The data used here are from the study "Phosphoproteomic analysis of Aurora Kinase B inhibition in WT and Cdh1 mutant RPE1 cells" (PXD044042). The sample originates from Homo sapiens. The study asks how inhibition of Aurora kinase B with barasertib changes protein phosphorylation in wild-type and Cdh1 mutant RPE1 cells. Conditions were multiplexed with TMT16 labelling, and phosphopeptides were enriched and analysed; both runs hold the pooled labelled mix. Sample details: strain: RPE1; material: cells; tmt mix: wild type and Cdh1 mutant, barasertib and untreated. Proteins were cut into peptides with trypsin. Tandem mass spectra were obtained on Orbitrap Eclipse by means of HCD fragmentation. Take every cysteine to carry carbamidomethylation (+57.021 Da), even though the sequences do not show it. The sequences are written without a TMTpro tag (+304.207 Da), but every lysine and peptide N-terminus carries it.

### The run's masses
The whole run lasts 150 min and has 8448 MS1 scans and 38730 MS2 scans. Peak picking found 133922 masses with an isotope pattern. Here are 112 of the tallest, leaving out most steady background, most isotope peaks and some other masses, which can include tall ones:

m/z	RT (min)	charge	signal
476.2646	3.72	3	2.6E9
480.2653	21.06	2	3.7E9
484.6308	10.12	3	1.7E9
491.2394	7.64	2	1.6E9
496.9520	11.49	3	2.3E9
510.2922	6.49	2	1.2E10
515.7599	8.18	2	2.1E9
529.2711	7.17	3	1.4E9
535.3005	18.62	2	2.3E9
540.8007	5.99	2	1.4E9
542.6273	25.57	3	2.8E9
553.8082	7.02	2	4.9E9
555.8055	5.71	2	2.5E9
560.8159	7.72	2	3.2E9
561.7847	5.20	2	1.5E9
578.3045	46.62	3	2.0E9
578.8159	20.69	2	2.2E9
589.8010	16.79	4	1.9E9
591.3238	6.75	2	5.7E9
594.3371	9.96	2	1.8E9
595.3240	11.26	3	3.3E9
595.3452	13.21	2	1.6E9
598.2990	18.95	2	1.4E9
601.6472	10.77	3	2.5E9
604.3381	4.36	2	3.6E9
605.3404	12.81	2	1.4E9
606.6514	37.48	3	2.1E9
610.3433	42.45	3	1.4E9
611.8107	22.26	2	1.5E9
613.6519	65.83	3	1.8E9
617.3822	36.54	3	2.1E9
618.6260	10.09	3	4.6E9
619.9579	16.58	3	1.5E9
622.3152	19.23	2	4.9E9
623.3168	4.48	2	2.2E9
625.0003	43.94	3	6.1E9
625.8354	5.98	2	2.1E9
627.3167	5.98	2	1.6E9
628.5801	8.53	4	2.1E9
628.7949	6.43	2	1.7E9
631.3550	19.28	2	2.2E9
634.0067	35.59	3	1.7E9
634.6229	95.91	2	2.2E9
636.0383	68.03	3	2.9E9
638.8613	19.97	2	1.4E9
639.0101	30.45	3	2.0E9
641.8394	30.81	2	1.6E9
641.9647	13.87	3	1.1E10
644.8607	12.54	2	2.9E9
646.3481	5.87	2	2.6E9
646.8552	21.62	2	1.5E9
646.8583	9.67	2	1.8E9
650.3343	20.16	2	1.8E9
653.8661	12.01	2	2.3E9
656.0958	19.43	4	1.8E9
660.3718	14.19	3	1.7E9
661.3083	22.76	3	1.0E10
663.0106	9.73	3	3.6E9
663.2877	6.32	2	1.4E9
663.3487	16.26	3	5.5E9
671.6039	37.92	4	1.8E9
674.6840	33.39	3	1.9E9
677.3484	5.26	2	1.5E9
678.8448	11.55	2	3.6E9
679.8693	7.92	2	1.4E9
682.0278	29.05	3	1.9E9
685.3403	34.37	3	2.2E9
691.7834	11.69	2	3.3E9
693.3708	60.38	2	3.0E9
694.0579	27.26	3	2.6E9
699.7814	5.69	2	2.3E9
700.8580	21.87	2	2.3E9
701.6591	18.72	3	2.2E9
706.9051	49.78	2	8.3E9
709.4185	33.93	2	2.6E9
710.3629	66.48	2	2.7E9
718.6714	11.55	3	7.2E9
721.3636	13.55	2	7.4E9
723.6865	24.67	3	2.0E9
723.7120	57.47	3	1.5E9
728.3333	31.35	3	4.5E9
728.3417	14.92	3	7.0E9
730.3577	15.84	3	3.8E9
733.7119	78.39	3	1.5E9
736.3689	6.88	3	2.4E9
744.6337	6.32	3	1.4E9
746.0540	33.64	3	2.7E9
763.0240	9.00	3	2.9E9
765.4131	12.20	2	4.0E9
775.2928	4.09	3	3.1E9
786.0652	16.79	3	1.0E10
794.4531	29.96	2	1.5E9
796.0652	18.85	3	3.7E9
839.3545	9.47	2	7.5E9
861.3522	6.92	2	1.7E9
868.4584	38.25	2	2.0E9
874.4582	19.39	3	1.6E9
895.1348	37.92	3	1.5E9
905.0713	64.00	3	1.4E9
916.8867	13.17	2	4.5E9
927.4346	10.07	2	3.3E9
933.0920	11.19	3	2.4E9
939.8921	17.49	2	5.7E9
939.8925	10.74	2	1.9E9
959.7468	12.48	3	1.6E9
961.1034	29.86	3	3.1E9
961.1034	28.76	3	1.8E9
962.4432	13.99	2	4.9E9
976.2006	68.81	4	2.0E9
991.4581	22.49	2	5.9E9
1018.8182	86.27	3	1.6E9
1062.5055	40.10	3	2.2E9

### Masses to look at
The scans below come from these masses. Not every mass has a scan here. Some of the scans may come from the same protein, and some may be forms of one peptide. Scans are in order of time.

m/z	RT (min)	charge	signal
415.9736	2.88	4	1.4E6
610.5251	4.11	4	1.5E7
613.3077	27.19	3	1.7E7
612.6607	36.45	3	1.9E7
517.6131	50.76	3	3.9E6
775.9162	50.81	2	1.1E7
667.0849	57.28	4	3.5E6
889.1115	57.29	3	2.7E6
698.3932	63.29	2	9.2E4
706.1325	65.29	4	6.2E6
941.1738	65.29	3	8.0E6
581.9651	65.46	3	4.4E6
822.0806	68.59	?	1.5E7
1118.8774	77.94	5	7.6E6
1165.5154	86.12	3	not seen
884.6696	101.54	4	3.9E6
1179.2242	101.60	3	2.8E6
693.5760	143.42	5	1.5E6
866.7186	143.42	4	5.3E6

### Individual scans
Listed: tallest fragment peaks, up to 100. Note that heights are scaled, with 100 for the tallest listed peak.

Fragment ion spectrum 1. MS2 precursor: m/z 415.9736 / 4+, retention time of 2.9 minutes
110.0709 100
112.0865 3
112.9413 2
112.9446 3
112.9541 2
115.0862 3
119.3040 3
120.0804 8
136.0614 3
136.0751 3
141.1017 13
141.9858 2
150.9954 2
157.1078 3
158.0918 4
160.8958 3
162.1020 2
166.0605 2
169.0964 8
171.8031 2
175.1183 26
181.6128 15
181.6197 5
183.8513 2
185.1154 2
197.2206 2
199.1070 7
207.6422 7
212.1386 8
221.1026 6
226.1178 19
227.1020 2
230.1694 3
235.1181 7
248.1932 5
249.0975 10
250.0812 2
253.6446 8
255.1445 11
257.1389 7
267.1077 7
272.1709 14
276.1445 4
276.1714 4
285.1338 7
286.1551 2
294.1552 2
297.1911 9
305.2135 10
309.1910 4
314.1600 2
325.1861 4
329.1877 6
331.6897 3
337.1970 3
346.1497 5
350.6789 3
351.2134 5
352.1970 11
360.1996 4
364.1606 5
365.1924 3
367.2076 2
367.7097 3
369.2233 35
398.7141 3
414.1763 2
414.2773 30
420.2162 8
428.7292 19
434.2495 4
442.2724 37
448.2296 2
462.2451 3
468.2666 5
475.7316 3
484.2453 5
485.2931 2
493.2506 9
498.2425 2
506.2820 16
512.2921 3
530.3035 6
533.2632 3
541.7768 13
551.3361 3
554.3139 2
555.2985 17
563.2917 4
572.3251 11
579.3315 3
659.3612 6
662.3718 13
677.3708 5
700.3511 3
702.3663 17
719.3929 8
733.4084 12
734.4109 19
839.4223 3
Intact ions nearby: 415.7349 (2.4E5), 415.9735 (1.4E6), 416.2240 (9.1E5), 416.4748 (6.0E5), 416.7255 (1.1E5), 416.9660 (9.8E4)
Fragment annotation:
ion	m/z
y1 +R	175.12
y2 +P	272.17
y4 +GR	485.29
y5 +S	572.33
y6 +F	719.39
y6++	360.20
y7++ +H	428.73
y7+++	286.16
y8++ +E	493.25
y9++ +P	541.78
b1 +H	442.27
b2 +H	579.33
y1-H2O	157.11
y1-NH3	158.09
y2-NH3	255.14
y4-NH3	468.27
y5-H2O	554.31
y5-NH3	555.30
y6-NH3	702.37
y7-NH3	839.42
y7-NH3++	420.22
y8-H2O++	484.25
y9-NH3++	533.26
a1	414.28
a2	551.34
int PE-CO	199.11
int PE	227.10
int HP	235.12
int EH-H2O	249.10
int HF-CO	257.14
int EH	267.11
int HF	285.13
int HPE-H2O	346.15
int HPE	364.16
int EHF	414.18
int FSGR	448.23
immonium H	110.07
immonium R-NH3	112.09
immonium F	120.08
intact tag	305.21
Leading candidate: HHPEHFSGRPR
Assignment confidence: firm

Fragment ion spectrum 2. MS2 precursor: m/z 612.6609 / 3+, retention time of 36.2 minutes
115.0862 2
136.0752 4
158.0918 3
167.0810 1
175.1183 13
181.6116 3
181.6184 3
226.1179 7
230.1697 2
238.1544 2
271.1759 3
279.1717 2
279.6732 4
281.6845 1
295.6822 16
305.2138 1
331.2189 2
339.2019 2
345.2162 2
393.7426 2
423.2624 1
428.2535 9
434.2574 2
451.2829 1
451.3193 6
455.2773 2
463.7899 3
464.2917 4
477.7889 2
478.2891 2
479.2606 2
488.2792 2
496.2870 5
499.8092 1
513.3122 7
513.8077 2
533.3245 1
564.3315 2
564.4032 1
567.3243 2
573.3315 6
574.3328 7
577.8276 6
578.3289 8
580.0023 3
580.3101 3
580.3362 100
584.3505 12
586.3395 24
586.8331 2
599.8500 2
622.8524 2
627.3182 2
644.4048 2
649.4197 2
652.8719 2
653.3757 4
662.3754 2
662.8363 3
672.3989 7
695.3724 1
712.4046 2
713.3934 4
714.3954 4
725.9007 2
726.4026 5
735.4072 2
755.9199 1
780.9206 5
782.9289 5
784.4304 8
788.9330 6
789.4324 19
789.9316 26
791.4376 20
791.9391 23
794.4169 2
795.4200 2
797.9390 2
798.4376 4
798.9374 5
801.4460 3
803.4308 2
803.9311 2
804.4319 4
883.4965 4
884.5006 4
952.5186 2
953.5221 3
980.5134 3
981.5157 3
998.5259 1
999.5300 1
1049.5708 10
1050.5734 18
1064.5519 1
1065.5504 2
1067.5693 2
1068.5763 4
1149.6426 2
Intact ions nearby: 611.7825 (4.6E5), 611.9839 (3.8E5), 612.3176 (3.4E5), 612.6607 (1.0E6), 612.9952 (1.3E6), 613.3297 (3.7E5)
Fragment annotation:
ion	m/z
y1 +R	175.12
y4 +PQL	513.31
y5 +A	584.35
y6 +E	713.39
y7 +A	784.43
y8 +V	883.50
b1 +E	434.26
b2++ +R	295.68
b3++ +V	345.22
b4++ +P	393.74
y1-NH3	158.09
y2-NH3	271.18
y4-NH3	496.29
y5-NH3	567.32
y9-H3PO4	952.52
y10-H3PO4	1049.57
y12-H3PO4++	652.87
b2-NH3	573.33
b3-NH3	672.40
b5-H3PO4++	428.25
b6-H3PO4++	477.79
b8-H3PO4++	577.83
b11-H3PO4++	725.90
parent-H3PO4+++	580.00
int PQL	339.20
intact tag	305.21
b8-H3PO4++ isotope	578.33
Leading candidate: ERVPS[+79.9663]VAEAPQLR
Assignment confidence: firm

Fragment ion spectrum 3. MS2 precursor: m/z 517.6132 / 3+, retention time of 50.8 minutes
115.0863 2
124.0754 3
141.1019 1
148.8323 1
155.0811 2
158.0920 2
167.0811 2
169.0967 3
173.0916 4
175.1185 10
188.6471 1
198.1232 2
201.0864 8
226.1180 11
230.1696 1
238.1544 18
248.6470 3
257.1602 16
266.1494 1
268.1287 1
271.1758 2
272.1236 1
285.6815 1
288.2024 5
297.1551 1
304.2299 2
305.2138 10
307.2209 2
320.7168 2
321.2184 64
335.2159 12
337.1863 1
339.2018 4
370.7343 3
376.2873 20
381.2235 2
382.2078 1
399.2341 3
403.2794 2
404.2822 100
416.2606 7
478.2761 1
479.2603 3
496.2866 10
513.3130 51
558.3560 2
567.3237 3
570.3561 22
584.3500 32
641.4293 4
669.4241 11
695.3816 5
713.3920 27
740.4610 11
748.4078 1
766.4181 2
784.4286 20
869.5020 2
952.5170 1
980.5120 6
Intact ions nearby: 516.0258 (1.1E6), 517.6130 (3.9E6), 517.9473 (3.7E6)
Compared with scan 2, this peptide measures about 285.14 Da lighter. Shared peaks include that scan's y1, y4, y5, y6 and y7.
Fragment annotation:
ion	m/z
y1 +R	175.12
y2 +L	288.20
y3 +Q	416.26
y4 +P	513.31
y4++	257.16
y5 +A	584.35
y6 +E	713.39
y7 +A	784.43
b1 +V	404.28
y1-NH3	158.09
y2-NH3	271.18
y3-NH3	399.23
y4-NH3	496.29
y4-NH3++	248.65
y5-NH3	567.32
y6-H2O	695.38
y7-H2O	766.42
y9-H3PO4	952.52
b3-H3PO4	570.36
b4-H3PO4	669.42
b5-H3PO4	740.46
b6-H3PO4	869.50
a1	376.29
int AP-CO	141.10
int AP	169.10
int AE-CO	173.09
int PQ-CO	198.12
int AE	201.09
int PQ	226.12
int AEA	272.12
int APQ	297.16
int PQL	339.20
intact tag	305.21
Leading candidate: VPS[+79.9663]VAEAPQLR
Assignment confidence: firm

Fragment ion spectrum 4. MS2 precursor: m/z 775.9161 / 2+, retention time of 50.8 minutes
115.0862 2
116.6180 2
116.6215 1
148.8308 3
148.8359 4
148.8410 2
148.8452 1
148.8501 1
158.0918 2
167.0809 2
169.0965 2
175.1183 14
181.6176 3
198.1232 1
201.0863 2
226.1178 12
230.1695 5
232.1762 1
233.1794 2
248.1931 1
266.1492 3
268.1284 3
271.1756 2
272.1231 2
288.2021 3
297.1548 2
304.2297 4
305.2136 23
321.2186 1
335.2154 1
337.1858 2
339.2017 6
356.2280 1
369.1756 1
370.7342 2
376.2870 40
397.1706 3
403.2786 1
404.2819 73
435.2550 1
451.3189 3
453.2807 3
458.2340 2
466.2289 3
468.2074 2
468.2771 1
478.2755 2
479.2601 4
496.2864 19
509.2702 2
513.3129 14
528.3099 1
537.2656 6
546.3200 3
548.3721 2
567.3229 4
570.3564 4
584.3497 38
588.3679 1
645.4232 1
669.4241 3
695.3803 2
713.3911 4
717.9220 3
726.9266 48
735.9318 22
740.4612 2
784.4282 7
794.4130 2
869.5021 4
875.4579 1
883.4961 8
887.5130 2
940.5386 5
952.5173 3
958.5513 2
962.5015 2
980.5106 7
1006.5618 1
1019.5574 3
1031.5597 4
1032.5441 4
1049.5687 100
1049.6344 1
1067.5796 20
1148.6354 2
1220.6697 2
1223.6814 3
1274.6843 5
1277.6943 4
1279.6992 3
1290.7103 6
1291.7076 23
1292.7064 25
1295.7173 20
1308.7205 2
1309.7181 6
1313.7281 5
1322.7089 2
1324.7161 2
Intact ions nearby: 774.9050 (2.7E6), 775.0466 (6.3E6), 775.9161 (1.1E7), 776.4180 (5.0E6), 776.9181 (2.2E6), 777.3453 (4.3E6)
The same neutral mass as scan 3, at another charge and at about the same time. Shared peaks include that scan's b1, y1, y2, y4, y5, y6 and y7.
Fragment annotation:
ion	m/z
y1 +R	175.12
y2 +L	288.20
y4 +PQ	513.31
y5 +A	584.35
y6 +E	713.39
y7 +A	784.43
y8 +V	883.50
b1 +V	404.28
y1-NH3	158.09
y2-NH3	271.18
y4-NH3	496.29
y5-NH3	567.32
y6-H2O	695.38
y9-H3PO4	952.52
y10-H3PO4	1049.57
b3-H3PO4	570.36
b4-H3PO4	669.42
b5-H3PO4	740.46
b6-H3PO4	869.50
b7-H3PO4	940.54
a1	376.29
parent-H3PO4++	726.93
int AP	169.10
int PQ-CO	198.12
int AE	201.09
int PQ	226.12
int AEA	272.12
int APQ	297.15
int PQL	339.20
int AEAP	369.18
intact tag	305.21
Leading candidate: VPS[+79.9663]VAEAPQLR
Assignment confidence: firm

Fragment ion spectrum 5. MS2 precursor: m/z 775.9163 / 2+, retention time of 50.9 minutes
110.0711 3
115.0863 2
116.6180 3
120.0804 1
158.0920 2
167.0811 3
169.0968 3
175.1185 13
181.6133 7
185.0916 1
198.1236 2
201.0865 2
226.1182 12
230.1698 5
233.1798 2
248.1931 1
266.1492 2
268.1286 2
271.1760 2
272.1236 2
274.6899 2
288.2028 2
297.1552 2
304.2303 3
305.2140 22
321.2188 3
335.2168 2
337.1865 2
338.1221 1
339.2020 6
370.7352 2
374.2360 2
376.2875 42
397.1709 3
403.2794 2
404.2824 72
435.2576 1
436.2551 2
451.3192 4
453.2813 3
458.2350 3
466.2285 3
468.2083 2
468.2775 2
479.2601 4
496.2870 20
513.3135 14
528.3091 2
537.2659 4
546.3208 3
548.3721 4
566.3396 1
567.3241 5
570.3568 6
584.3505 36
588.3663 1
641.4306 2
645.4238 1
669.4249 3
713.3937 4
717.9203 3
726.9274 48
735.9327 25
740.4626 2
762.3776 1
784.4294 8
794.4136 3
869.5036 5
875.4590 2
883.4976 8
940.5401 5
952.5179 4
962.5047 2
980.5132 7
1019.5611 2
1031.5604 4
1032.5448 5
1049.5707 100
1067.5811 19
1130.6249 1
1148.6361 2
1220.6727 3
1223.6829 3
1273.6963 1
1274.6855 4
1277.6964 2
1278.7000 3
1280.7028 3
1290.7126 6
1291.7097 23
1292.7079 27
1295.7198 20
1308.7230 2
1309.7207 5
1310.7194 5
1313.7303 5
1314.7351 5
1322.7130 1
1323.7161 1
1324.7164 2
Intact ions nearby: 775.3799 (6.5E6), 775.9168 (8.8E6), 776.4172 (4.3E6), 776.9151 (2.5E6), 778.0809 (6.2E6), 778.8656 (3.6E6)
Same neutral mass as scan 3, in a different charge state and at about the same time. The peaks in common include that scan's b1, y1, y2, y4, y5, y6 and y7.
Fragment annotation:
ion	m/z
y1 +R	175.12
y2 +L	288.20
y4 +PQ	513.31
y5 +A	584.35
y6 +E	713.39
y7 +A	784.43
y8 +V	883.50
b1 +V	404.28
y1-NH3	158.09
y2-NH3	271.18
y4-NH3	496.29
y5-NH3	567.32
y9-H3PO4	952.52
y10-H3PO4	1049.57
b3-H3PO4	570.36
b4-H3PO4	669.42
b5-H3PO4	740.46
b6-H3PO4	869.50
b7-H3PO4	940.54
a1	376.29
parent-H3PO4++	726.93
int AP	169.10
int PQ-CO	198.12
int AE	201.09
int PQ	226.12
int AEA	272.12
int APQ	297.16
int PQL	339.20
intact tag	305.21
Leading candidate: VPS[+79.9663]VAEAPQLR
Assignment confidence: firm

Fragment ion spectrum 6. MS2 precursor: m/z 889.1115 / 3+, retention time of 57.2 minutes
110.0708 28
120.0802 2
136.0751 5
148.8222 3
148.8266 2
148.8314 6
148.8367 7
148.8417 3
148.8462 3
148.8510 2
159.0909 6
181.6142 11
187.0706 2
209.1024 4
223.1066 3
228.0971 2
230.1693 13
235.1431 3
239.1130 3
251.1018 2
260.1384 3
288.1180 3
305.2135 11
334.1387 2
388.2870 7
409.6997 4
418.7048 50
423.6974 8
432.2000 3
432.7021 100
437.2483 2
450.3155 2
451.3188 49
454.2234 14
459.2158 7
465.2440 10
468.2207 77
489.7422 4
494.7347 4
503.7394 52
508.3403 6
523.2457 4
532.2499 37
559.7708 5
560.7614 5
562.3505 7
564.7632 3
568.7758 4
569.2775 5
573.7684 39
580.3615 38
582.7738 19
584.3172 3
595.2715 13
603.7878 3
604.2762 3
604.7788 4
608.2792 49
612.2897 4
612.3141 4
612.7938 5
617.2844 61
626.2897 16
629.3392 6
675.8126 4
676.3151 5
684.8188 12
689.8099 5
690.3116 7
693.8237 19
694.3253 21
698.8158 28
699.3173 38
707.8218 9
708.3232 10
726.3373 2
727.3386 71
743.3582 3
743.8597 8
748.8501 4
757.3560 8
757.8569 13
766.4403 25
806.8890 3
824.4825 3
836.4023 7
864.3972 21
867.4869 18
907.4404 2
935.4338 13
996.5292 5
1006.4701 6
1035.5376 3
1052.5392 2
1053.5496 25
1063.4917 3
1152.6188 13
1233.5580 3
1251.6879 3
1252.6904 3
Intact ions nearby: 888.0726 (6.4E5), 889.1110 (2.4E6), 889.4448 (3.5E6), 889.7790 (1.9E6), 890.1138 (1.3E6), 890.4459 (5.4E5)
Fragment annotation:
ion	m/z
y1 +K	451.32
y2 +E	580.36
y3 +W	766.44
y4 +T	867.49
y5 +E	996.53
y6 +G	1053.55
y7 +V	1152.62
y8 +V	1251.69
b1 +C	465.24
b2 +F	612.31
b3 +D	727.34
b4 +H	864.40
b4++	432.70
b5 +A	935.43
b5++	468.22
b6 +A	1006.47
b6++	503.74
b7 +G	1063.49
b7++	532.25
b8++ +T	582.77
b9++ +S	626.29
b10++ +Y	707.82
b11++ +V	757.36
b12++ +V	806.89
y2-H2O	562.35
y6-H2O	1035.54
b4-H2O++	423.70
b5-H2O++	459.22
b6-H2O++	494.73
b7-H2O++	523.25
b8-H2O++	573.77
b9-H2O	1233.56
b9-H2O++	617.28
b10-H2O++	698.82
a1	437.25
a2	584.32
a4	836.40
a5	907.44
int GE	187.07
int HA	209.10
int SY-CO	223.11
int SY	251.10
int GET	288.12
immonium H	110.07
immonium F	120.08
immonium Y	136.08
immonium W	159.09
intact tag	305.21
b10-H2O++ isotope	699.32
b10++ isotope	708.32
b11++ isotope	757.86
y8 isotope	1252.69
Leading candidate: CFDHAAGTSYVVGETWEK
Assignment confidence: firm

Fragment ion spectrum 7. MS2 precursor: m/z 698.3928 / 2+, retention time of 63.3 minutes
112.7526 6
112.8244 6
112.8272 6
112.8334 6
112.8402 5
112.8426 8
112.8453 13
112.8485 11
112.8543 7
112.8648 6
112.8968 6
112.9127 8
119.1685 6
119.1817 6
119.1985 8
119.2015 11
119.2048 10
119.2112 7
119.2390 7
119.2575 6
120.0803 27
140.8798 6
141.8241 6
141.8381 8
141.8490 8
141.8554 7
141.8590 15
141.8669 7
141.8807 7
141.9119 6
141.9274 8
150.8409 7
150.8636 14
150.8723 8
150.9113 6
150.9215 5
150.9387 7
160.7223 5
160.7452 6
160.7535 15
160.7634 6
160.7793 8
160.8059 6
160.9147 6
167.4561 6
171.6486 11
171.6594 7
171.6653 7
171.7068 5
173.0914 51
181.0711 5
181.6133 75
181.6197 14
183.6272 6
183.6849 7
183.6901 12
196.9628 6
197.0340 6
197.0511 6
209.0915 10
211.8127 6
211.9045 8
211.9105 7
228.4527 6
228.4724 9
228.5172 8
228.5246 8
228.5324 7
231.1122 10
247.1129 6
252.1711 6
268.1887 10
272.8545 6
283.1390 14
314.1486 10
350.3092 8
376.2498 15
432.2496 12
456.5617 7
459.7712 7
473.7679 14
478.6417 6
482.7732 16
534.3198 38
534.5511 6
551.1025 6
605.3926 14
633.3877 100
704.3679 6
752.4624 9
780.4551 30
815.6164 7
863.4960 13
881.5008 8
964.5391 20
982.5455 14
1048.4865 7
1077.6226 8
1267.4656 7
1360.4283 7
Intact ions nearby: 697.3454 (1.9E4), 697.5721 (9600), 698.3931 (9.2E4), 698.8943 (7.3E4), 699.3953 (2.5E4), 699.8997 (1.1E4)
Fragment annotation:
ion	m/z
y2 +PG	173.09
b1 +A	376.25
b3 +TG	534.32
b4 +V	633.39
b5 +F	780.46
b6 +T	881.50
b7 +T	982.55
y3-H2O	283.14
b6-H2O	863.50
b7-H2O	964.54
b8-H2O	1077.62
a4	605.39
a5	752.46
immonium F	120.08
Leading candidate: ATGVFTTLQPG
Assignment confidence: firm

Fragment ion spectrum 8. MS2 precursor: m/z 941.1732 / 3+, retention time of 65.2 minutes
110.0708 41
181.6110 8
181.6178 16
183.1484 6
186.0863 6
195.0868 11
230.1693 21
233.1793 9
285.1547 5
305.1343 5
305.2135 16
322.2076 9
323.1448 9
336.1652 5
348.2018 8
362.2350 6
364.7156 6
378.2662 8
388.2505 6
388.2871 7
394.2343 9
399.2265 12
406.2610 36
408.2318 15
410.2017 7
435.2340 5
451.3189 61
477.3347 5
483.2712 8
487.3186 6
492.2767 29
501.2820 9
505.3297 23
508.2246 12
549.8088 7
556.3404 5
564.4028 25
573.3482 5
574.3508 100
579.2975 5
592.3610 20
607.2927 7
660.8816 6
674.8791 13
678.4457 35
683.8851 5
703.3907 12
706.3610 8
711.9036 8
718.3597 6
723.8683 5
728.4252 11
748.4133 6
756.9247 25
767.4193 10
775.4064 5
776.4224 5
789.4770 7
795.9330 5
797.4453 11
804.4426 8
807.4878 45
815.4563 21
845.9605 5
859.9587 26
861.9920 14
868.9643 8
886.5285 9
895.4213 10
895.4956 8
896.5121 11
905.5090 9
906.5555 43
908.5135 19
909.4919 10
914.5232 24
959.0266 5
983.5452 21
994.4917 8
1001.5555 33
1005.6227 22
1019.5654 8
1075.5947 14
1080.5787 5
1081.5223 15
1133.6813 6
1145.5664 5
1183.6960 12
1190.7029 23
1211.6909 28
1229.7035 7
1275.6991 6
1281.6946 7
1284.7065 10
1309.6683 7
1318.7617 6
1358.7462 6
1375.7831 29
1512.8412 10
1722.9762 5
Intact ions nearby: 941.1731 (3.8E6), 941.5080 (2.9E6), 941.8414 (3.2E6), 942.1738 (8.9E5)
Fragment annotation:
ion	m/z
y1 +K	451.32
y2 +L	564.40
y3 +N	678.45
y4 +E	807.49
y5 +V	906.56
y6 +V	1005.62
y7 +Q	1133.68
y8 +G	1190.70
y9 +Q	1318.76
y10 +G	1375.78
y11 +H	1512.84
y11++	756.92
y13 +PI	1722.98
y13++	861.99
y14++ +S	905.51
y18++	1075.59
b1 +T	406.26
b2 +V	505.33
b10	1309.67
b11++ +H	723.87
y4-H2O	789.48
y10-NH3	1358.75
y11-NH3++	748.41
b2-H2O	487.32
b3-H3PO4	574.35
b5-H3PO4	728.43
b6-H3PO4	815.46
b6-H2O	895.42
b7-H3PO4	914.52
b7-H2O	994.49
b8-H3PO4	1001.56
b8-H2O	1081.52
b10-H3PO4	1211.69
b11-H3PO4++	674.88
b12-H3PO4++	703.39
b13-H3PO4++	767.42
b14-H3PO4++	795.93
b15-H3PO4++	859.96
b16-H3PO4++	909.49
b17-H3PO4++	959.03
b19-H3PO4++	1080.58
a1	378.27
a2	477.33
parent-H3PO4+++	908.51
int GQ	186.09
int HG	195.09
int GQV	285.15
int HGQ	323.14
int PIH	348.20
int SPIH	435.23
immonium H	110.07
intact tag	305.21
Leading candidate: TVS[+79.9663]PGSVSPIHGQGQVVENLK
Assignment confidence: firm

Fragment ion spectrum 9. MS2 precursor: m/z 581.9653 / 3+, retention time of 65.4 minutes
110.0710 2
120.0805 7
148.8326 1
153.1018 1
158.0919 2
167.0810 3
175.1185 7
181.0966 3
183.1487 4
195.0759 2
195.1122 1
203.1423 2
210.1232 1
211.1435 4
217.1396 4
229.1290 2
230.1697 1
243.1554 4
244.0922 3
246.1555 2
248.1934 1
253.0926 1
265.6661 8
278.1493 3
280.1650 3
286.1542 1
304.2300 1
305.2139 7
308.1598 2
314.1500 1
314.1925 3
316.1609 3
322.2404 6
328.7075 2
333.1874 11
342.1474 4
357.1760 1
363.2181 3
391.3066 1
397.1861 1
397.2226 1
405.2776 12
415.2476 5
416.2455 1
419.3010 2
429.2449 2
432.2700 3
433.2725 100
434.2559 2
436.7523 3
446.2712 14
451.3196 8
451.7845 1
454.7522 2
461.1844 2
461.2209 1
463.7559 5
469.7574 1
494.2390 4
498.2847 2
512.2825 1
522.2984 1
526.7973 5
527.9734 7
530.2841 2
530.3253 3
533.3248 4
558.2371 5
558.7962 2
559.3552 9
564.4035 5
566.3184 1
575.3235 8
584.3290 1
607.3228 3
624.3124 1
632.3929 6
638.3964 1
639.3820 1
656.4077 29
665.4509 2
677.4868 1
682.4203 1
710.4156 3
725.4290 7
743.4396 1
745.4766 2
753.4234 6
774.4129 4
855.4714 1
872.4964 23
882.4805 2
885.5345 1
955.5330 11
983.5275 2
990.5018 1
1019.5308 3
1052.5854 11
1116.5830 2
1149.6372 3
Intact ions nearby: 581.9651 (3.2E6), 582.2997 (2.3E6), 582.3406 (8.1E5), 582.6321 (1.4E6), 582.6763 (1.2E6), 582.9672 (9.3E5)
Fragment annotation:
ion	m/z
y1 +R	175.12
y2 +A	246.16
y3 +S	333.19
y4 +I	446.27
y5 +L	559.36
y6 +P	656.41
y6++	328.71
b1 +Q	433.27
b2 +P	530.33
b4 +PM[+15.9949]	774.41
y1-NH3	158.09
y2-NH3	229.13
y3-NH3	316.16
y4-NH3	429.24
y6-H2O	638.40
y6-NH3	639.38
y7-H3PO4	725.43
y7-H3PO4++	363.22
y8-H3PO4	872.50
y8-H3PO4++	436.75
y9-H3PO4	1019.53
y10-H3PO4	1116.58
y10-H3PO4++	558.80
y11-H3PO4++	607.32
b4-CH4SO	710.42
b6-H3PO4	990.50
a1	405.28
int PL-CO	183.15
int PP	195.11
int PL	211.14
int PPM[+15.9949]	342.15
immonium F	120.08
intact tag	305.21
Leading candidate: QPPM[+15.9949]FS[+79.9663]PLISAR
Assignment confidence: firm

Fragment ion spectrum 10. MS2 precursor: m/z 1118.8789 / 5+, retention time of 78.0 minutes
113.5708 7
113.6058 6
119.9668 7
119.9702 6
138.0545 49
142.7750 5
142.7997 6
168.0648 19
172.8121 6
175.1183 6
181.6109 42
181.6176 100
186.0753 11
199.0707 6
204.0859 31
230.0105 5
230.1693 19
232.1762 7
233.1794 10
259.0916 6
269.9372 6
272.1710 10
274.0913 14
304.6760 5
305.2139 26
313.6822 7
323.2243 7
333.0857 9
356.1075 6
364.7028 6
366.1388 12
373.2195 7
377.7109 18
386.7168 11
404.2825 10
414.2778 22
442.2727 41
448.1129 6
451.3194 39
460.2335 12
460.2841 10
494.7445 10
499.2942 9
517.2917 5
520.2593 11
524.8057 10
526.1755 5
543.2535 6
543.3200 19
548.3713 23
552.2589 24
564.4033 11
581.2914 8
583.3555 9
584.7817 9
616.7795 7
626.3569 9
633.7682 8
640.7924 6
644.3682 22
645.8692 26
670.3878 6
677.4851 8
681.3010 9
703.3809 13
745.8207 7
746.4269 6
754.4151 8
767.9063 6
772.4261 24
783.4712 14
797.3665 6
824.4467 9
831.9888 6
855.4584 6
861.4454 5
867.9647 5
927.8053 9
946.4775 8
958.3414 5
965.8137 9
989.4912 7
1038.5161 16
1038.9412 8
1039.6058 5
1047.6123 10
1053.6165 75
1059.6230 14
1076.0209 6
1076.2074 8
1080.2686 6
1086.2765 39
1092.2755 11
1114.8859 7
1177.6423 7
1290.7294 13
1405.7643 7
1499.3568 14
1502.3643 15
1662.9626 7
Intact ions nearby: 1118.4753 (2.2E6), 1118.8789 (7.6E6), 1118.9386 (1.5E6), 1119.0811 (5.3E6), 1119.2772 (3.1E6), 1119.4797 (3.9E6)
Fragment annotation: no ion series assigned
Leading candidate: unidentified

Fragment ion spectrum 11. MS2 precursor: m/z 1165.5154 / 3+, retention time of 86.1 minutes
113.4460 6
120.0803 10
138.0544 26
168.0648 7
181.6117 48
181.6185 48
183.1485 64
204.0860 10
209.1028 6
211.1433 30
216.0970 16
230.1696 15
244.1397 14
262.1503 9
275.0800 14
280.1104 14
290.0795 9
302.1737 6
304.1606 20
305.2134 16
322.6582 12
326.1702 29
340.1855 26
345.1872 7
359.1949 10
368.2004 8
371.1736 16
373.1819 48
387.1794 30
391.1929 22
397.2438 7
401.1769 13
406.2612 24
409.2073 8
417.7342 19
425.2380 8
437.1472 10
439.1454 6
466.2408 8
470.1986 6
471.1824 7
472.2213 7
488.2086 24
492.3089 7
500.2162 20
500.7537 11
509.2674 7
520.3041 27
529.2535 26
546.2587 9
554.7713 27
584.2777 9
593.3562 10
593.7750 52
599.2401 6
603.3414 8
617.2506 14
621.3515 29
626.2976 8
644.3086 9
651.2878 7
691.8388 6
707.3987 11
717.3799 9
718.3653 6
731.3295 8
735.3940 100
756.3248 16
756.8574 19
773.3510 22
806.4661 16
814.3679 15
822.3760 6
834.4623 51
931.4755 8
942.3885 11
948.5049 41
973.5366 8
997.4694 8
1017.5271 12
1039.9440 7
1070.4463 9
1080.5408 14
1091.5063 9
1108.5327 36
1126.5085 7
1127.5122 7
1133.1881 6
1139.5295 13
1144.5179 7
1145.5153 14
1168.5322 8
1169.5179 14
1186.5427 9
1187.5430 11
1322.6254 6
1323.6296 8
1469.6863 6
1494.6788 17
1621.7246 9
Fragment annotation:
ion	m/z
y2 +RE	304.16
b1 +T	406.26
b2 +N	520.30
b3 +T	621.35
b4 +N	735.39
b5 +V	834.46
b6 +N	948.50
b7 +C	1108.53
y3-H3PO4	373.18
y4-H3PO4	488.21
y5-H3PO4	617.25
y6-H3PO4	773.35
y6-H3PO4++	387.18
y10-H3PO4	1186.54
y10-H3PO4++	593.78
y11-H3PO4++	651.29
y17-H3PO4++	1039.94
b3-H2O	603.34
b4-H2O	717.38
b4-NH3	718.37
b6-NH3	931.48
b7-NH3	1091.51
a2	492.31
a3	593.36
a4	707.40
a5	806.47
a7	1080.54
int PLD	326.17
int PIE	340.19
int CPI	371.17
int DRE	401.18
int PLDV	425.24
int ECF	437.15
int CFM	439.15
int CPIE	500.22
immonium F	120.08
intact tag	305.21
y10-H3PO4 isotope	1187.54
Leading candidate: TNTNVNCPIECFMPLDVQADREDS[+79.9663]RE
Assignment confidence: firm

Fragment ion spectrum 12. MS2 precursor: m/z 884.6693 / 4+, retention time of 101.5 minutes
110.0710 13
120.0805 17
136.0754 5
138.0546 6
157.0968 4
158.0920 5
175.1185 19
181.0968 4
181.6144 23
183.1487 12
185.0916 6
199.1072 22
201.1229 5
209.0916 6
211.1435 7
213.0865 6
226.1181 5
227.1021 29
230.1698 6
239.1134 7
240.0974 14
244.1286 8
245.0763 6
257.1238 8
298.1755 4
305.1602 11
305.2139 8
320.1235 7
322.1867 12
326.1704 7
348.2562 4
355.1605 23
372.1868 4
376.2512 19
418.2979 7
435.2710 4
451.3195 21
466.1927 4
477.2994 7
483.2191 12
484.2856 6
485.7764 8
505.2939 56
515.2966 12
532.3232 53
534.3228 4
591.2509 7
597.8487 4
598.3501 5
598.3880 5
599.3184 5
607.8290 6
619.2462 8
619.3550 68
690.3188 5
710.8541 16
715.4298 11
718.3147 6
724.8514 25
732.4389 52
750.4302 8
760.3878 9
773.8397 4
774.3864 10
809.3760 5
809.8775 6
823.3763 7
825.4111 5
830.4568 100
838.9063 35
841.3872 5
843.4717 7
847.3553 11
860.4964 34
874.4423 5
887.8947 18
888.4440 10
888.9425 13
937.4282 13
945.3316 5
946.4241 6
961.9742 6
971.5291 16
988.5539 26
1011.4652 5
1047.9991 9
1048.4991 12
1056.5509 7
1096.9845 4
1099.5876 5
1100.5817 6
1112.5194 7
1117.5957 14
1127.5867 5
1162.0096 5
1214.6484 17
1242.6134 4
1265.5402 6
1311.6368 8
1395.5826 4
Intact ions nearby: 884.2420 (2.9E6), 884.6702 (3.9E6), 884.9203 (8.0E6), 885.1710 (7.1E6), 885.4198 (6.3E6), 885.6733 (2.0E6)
Fragment annotation:
ion	m/z
y1 +R	175.12
y2 +F	322.19
y3 +I	435.27
y4 +P	532.32
y5 +S	619.36
y6 +L	732.44
y7 +Q	860.50
y8 +Q	988.55
y9 +E	1117.60
y10 +P	1214.65
y10++	607.83
b1 +A	376.25
b2 +E	505.29
b4 +PL	715.43
b5 +D	830.46
b7 +PE	1056.55
b8 +A	1127.59
b9 +D	1242.61
b11++ +S[+79.9663]H	773.84
b12++ +V	823.38
b13++ +E	887.89
b14++ +V	937.43
b17++ +FGD	1096.98
y1-NH3	158.09
y2-NH3	305.16
y4-NH3	515.30
y7-NH3	843.47
y8-NH3	971.53
y8-H2O++	485.78
y9-H2O	1099.59
y10-NH3++	599.32
b10-H3PO4	1311.64
b11-H3PO4++	724.85
b12-H3PO4++	774.39
b13-H3PO4++	838.91
b14-H3PO4++	888.44
b15-H3PO4++	961.97
b17-H3PO4++	1048.00
b18-H3PO4++	1112.52
b20-H2O++	1265.54
a1	348.26
a2	477.30
int SP-CO	157.10
int PL-CO	183.15
int SP	185.09
int EP-CO	199.11
int LS	201.12
int EP-H2O	209.09
int PL	211.14
int DP	213.09
int EP	227.10
int DE	245.08
int QQ	257.12
int LSP	298.18
int FGD	320.12
int PLD	326.17
int PEQ	355.16
int PEQQ	483.22
immonium H	110.07
immonium F	120.08
intact tag	305.21
b14-H3PO4++ isotope	888.94
b17-H3PO4++ isotope	1048.50
y9-H2O isotope	1100.58
Leading candidate: AEPLDPEADS[+79.9663]HVEVFGDEPEQQLSPIFR
Assignment confidence: firm

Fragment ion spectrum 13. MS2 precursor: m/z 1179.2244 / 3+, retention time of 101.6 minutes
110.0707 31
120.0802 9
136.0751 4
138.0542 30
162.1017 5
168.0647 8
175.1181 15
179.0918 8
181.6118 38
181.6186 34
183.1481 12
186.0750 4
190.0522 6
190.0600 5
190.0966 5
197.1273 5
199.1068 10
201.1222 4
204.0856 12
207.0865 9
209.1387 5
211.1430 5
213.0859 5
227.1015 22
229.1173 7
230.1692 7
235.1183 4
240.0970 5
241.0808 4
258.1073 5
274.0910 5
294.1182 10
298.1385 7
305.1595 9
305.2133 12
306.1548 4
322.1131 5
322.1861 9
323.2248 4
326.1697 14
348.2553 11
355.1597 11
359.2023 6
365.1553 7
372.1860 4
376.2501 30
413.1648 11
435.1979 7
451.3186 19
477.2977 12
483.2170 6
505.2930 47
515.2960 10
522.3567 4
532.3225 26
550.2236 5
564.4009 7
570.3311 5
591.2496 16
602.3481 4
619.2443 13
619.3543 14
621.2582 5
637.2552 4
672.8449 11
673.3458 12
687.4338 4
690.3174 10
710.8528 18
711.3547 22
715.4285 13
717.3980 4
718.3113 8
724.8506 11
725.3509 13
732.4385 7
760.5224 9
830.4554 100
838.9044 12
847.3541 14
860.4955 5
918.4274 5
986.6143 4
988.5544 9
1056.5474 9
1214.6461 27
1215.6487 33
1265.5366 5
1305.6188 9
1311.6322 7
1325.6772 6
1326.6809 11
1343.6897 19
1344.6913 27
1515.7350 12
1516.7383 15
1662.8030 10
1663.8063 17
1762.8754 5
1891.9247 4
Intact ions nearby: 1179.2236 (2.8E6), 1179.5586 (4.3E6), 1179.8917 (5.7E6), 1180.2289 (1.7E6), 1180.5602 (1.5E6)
The same neutral mass as scan 12, in a different charge state and at about the same time. Shared peaks include scan 12's y1, y2, y4, y5, y6, y7, y8 and y10.
Fragment annotation:
ion	m/z
y1 +R	175.12
y2 +F	322.19
y4 +PI	532.32
y5 +S	619.35
y6 +L	732.44
y7 +Q	860.50
y8 +Q	988.55
y10 +PE	1214.65
y11 +E	1343.69
y13 +GD	1515.74
y14 +F	1662.80
b1 +A	376.25
b2 +E	505.29
b3 +P	602.35
b4 +L	715.43
b5 +D	830.46
b7 +PE	1056.55
y2-NH3	305.16
y4-NH3	515.30
y11-H2O	1325.68
b10-H3PO4	1311.63
b11-H3PO4++	724.85
b13-H3PO4++	838.90
b20-H2O++	1265.54
a1	348.26
a2	477.30
a4	687.43
int PL-CO	183.15
int EP-CO	199.11
int LS	201.12
int PL	211.14
int DP	213.09
int EP	227.10
int LD	229.12
int EQ-H2O	240.10
int EQ	258.11
int PEA	298.14
int PLD	326.17
int PEQ	355.16
int DPEA	413.16
int PEQQ	483.22
immonium H	110.07
immonium F	120.08
intact tag	305.21
b11-H3PO4++ isotope	725.35
y10 isotope	1215.65
y11 isotope	1344.69
y13 isotope	1516.74
y14 isotope	1663.81
Leading candidate: AEPLDPEADS[+79.9663]HVEVFGDEPEQQLSPIFR
Assignment confidence: firm

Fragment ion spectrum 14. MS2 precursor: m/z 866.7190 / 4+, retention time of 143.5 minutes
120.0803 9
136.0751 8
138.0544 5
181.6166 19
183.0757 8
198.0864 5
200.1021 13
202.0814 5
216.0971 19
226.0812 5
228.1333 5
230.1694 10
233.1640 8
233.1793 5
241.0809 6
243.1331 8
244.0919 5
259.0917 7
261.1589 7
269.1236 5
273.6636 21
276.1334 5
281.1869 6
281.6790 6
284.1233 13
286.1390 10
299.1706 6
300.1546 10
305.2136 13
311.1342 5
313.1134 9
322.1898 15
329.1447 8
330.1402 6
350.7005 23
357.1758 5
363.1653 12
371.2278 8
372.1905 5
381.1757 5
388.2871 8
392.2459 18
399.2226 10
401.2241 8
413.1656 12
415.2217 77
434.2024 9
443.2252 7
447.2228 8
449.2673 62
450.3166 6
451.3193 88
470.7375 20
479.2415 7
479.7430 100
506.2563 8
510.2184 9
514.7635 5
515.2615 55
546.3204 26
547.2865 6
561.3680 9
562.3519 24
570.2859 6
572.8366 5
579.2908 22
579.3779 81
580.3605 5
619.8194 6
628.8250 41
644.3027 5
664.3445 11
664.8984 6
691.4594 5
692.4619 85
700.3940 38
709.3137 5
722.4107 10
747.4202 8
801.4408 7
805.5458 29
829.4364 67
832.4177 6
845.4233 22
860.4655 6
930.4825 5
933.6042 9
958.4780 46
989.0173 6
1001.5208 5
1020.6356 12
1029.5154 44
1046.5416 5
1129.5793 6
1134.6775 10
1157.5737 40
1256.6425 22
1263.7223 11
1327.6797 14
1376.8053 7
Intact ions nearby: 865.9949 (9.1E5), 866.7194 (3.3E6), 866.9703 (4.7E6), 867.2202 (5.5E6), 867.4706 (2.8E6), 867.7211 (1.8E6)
Fragment annotation:
ion	m/z
y1 +K	451.32
y2 +Q	579.38
y3 +I	692.46
y4 +I	805.55
y5 +Q	933.60
y6 +S	1020.64
y7 +N	1134.68
y8 +E	1263.72
y9 +I	1376.81
b1 +S	392.25
b2 +G	449.27
b3 +P	546.32
b5 +PG	700.39
b6 +E	829.44
b7 +E	958.48
b8 +A	1029.52
b9 +Q	1157.57
b10 +V	1256.64
b11 +A	1327.68
y2-H2O	561.37
y2-NH3	562.35
y2-NH3++	281.68
a6	801.44
a7	930.48
a8	1001.52
a9	1129.58
int SQ-H2O	198.09
int AQ	200.10
int NS	202.08
int SQ	216.10
int EN-H2O	226.08
int QV	228.13
int FI-CO	233.16
int EE-H2O	241.08
int IE	243.13
int EN	244.09
int EE	259.09
int FI	261.16
int QF	276.13
int PGE	284.12
int ADV	286.14
int AQV	299.17
int IAD	300.15
int EAQ-H2O	311.13
int EAQ	329.14
int NSQ	330.14
int IEN	357.18
int SQF	363.17
int PPGE	381.18
int IADV	399.22
int PGEE	413.17
int ASQF	434.20
int NSQI	443.23
int FIAD	447.22
int PPGEE	510.22
immonium F	120.08
intact tag	305.21
Leading candidate: SGPPGEEAQVASQFIADVIENSQIIQK
Assignment confidence: firm

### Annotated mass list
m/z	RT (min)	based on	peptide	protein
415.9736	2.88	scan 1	HHPEHFSGRPR	FN1
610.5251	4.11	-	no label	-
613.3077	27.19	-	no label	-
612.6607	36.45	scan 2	ERVPS[+79.9663]VAEAPQLR	KANK2
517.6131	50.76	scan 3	VPS[+79.9663]VAEAPQLR	KANK2
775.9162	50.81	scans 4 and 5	VPS[+79.9663]VAEAPQLR	KANK2
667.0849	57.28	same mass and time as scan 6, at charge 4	CFDHAAGTSYVVGETWEK	FN1
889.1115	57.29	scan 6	CFDHAAGTSYVVGETWEK	FN1
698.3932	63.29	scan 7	ATGVFTTLQPG	FN1
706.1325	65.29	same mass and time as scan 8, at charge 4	TVS[+79.9663]PGSVSPIHGQGQVVENLK	ITSN2
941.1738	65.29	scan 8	TVS[+79.9663]PGSVSPIHGQGQVVENLK	ITSN2
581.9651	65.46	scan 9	QPPM[+15.9949]FS[+79.9663]PLISAR	ITSN2
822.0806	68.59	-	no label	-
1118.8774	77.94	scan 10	no label	-
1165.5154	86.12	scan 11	TNTNVNCPIECFMPLDVQADREDS[+79.9663]RE	FN1
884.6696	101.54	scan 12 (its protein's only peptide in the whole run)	AEPLDPEADS[+79.9663]HVEVFGDEPEQQLSPIFR	NRSN2 (rests on one peptide)
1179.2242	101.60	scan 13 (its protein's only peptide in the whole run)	AEPLDPEADS[+79.9663]HVEVFGDEPEQQLSPIFR	NRSN2 (rests on one peptide)
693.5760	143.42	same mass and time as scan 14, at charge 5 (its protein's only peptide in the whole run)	SGPPGEEAQVASQFIADVIENSQIIQK	EXOSC8 (rests on one peptide)
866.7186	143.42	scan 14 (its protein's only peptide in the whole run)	SGPPGEEAQVASQFIADVIENSQIIQK	EXOSC8 (rests on one peptide)

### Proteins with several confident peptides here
- Scans 1, 6, 7 and 11: 4 peptides of Fibronectin (FN1, P02751). These scans cover residues 186-203, 1078-1088, 1483-1493 and 2452-2477 of its 2477 residues.
- Scans 2, 3, 4 and 5: 2 peptides of KN motif and ankyrin repeat domain-containing protein 2 (KANK2, Q63ZY3). These scans cover residues 536-548 of its 851 residues.
- Scans 8 and 9: 2 peptides of Intersectin-2 (ITSN2, Q9NZM3). These scans cover residues 105-116 and 882-902 of its 1697 residues.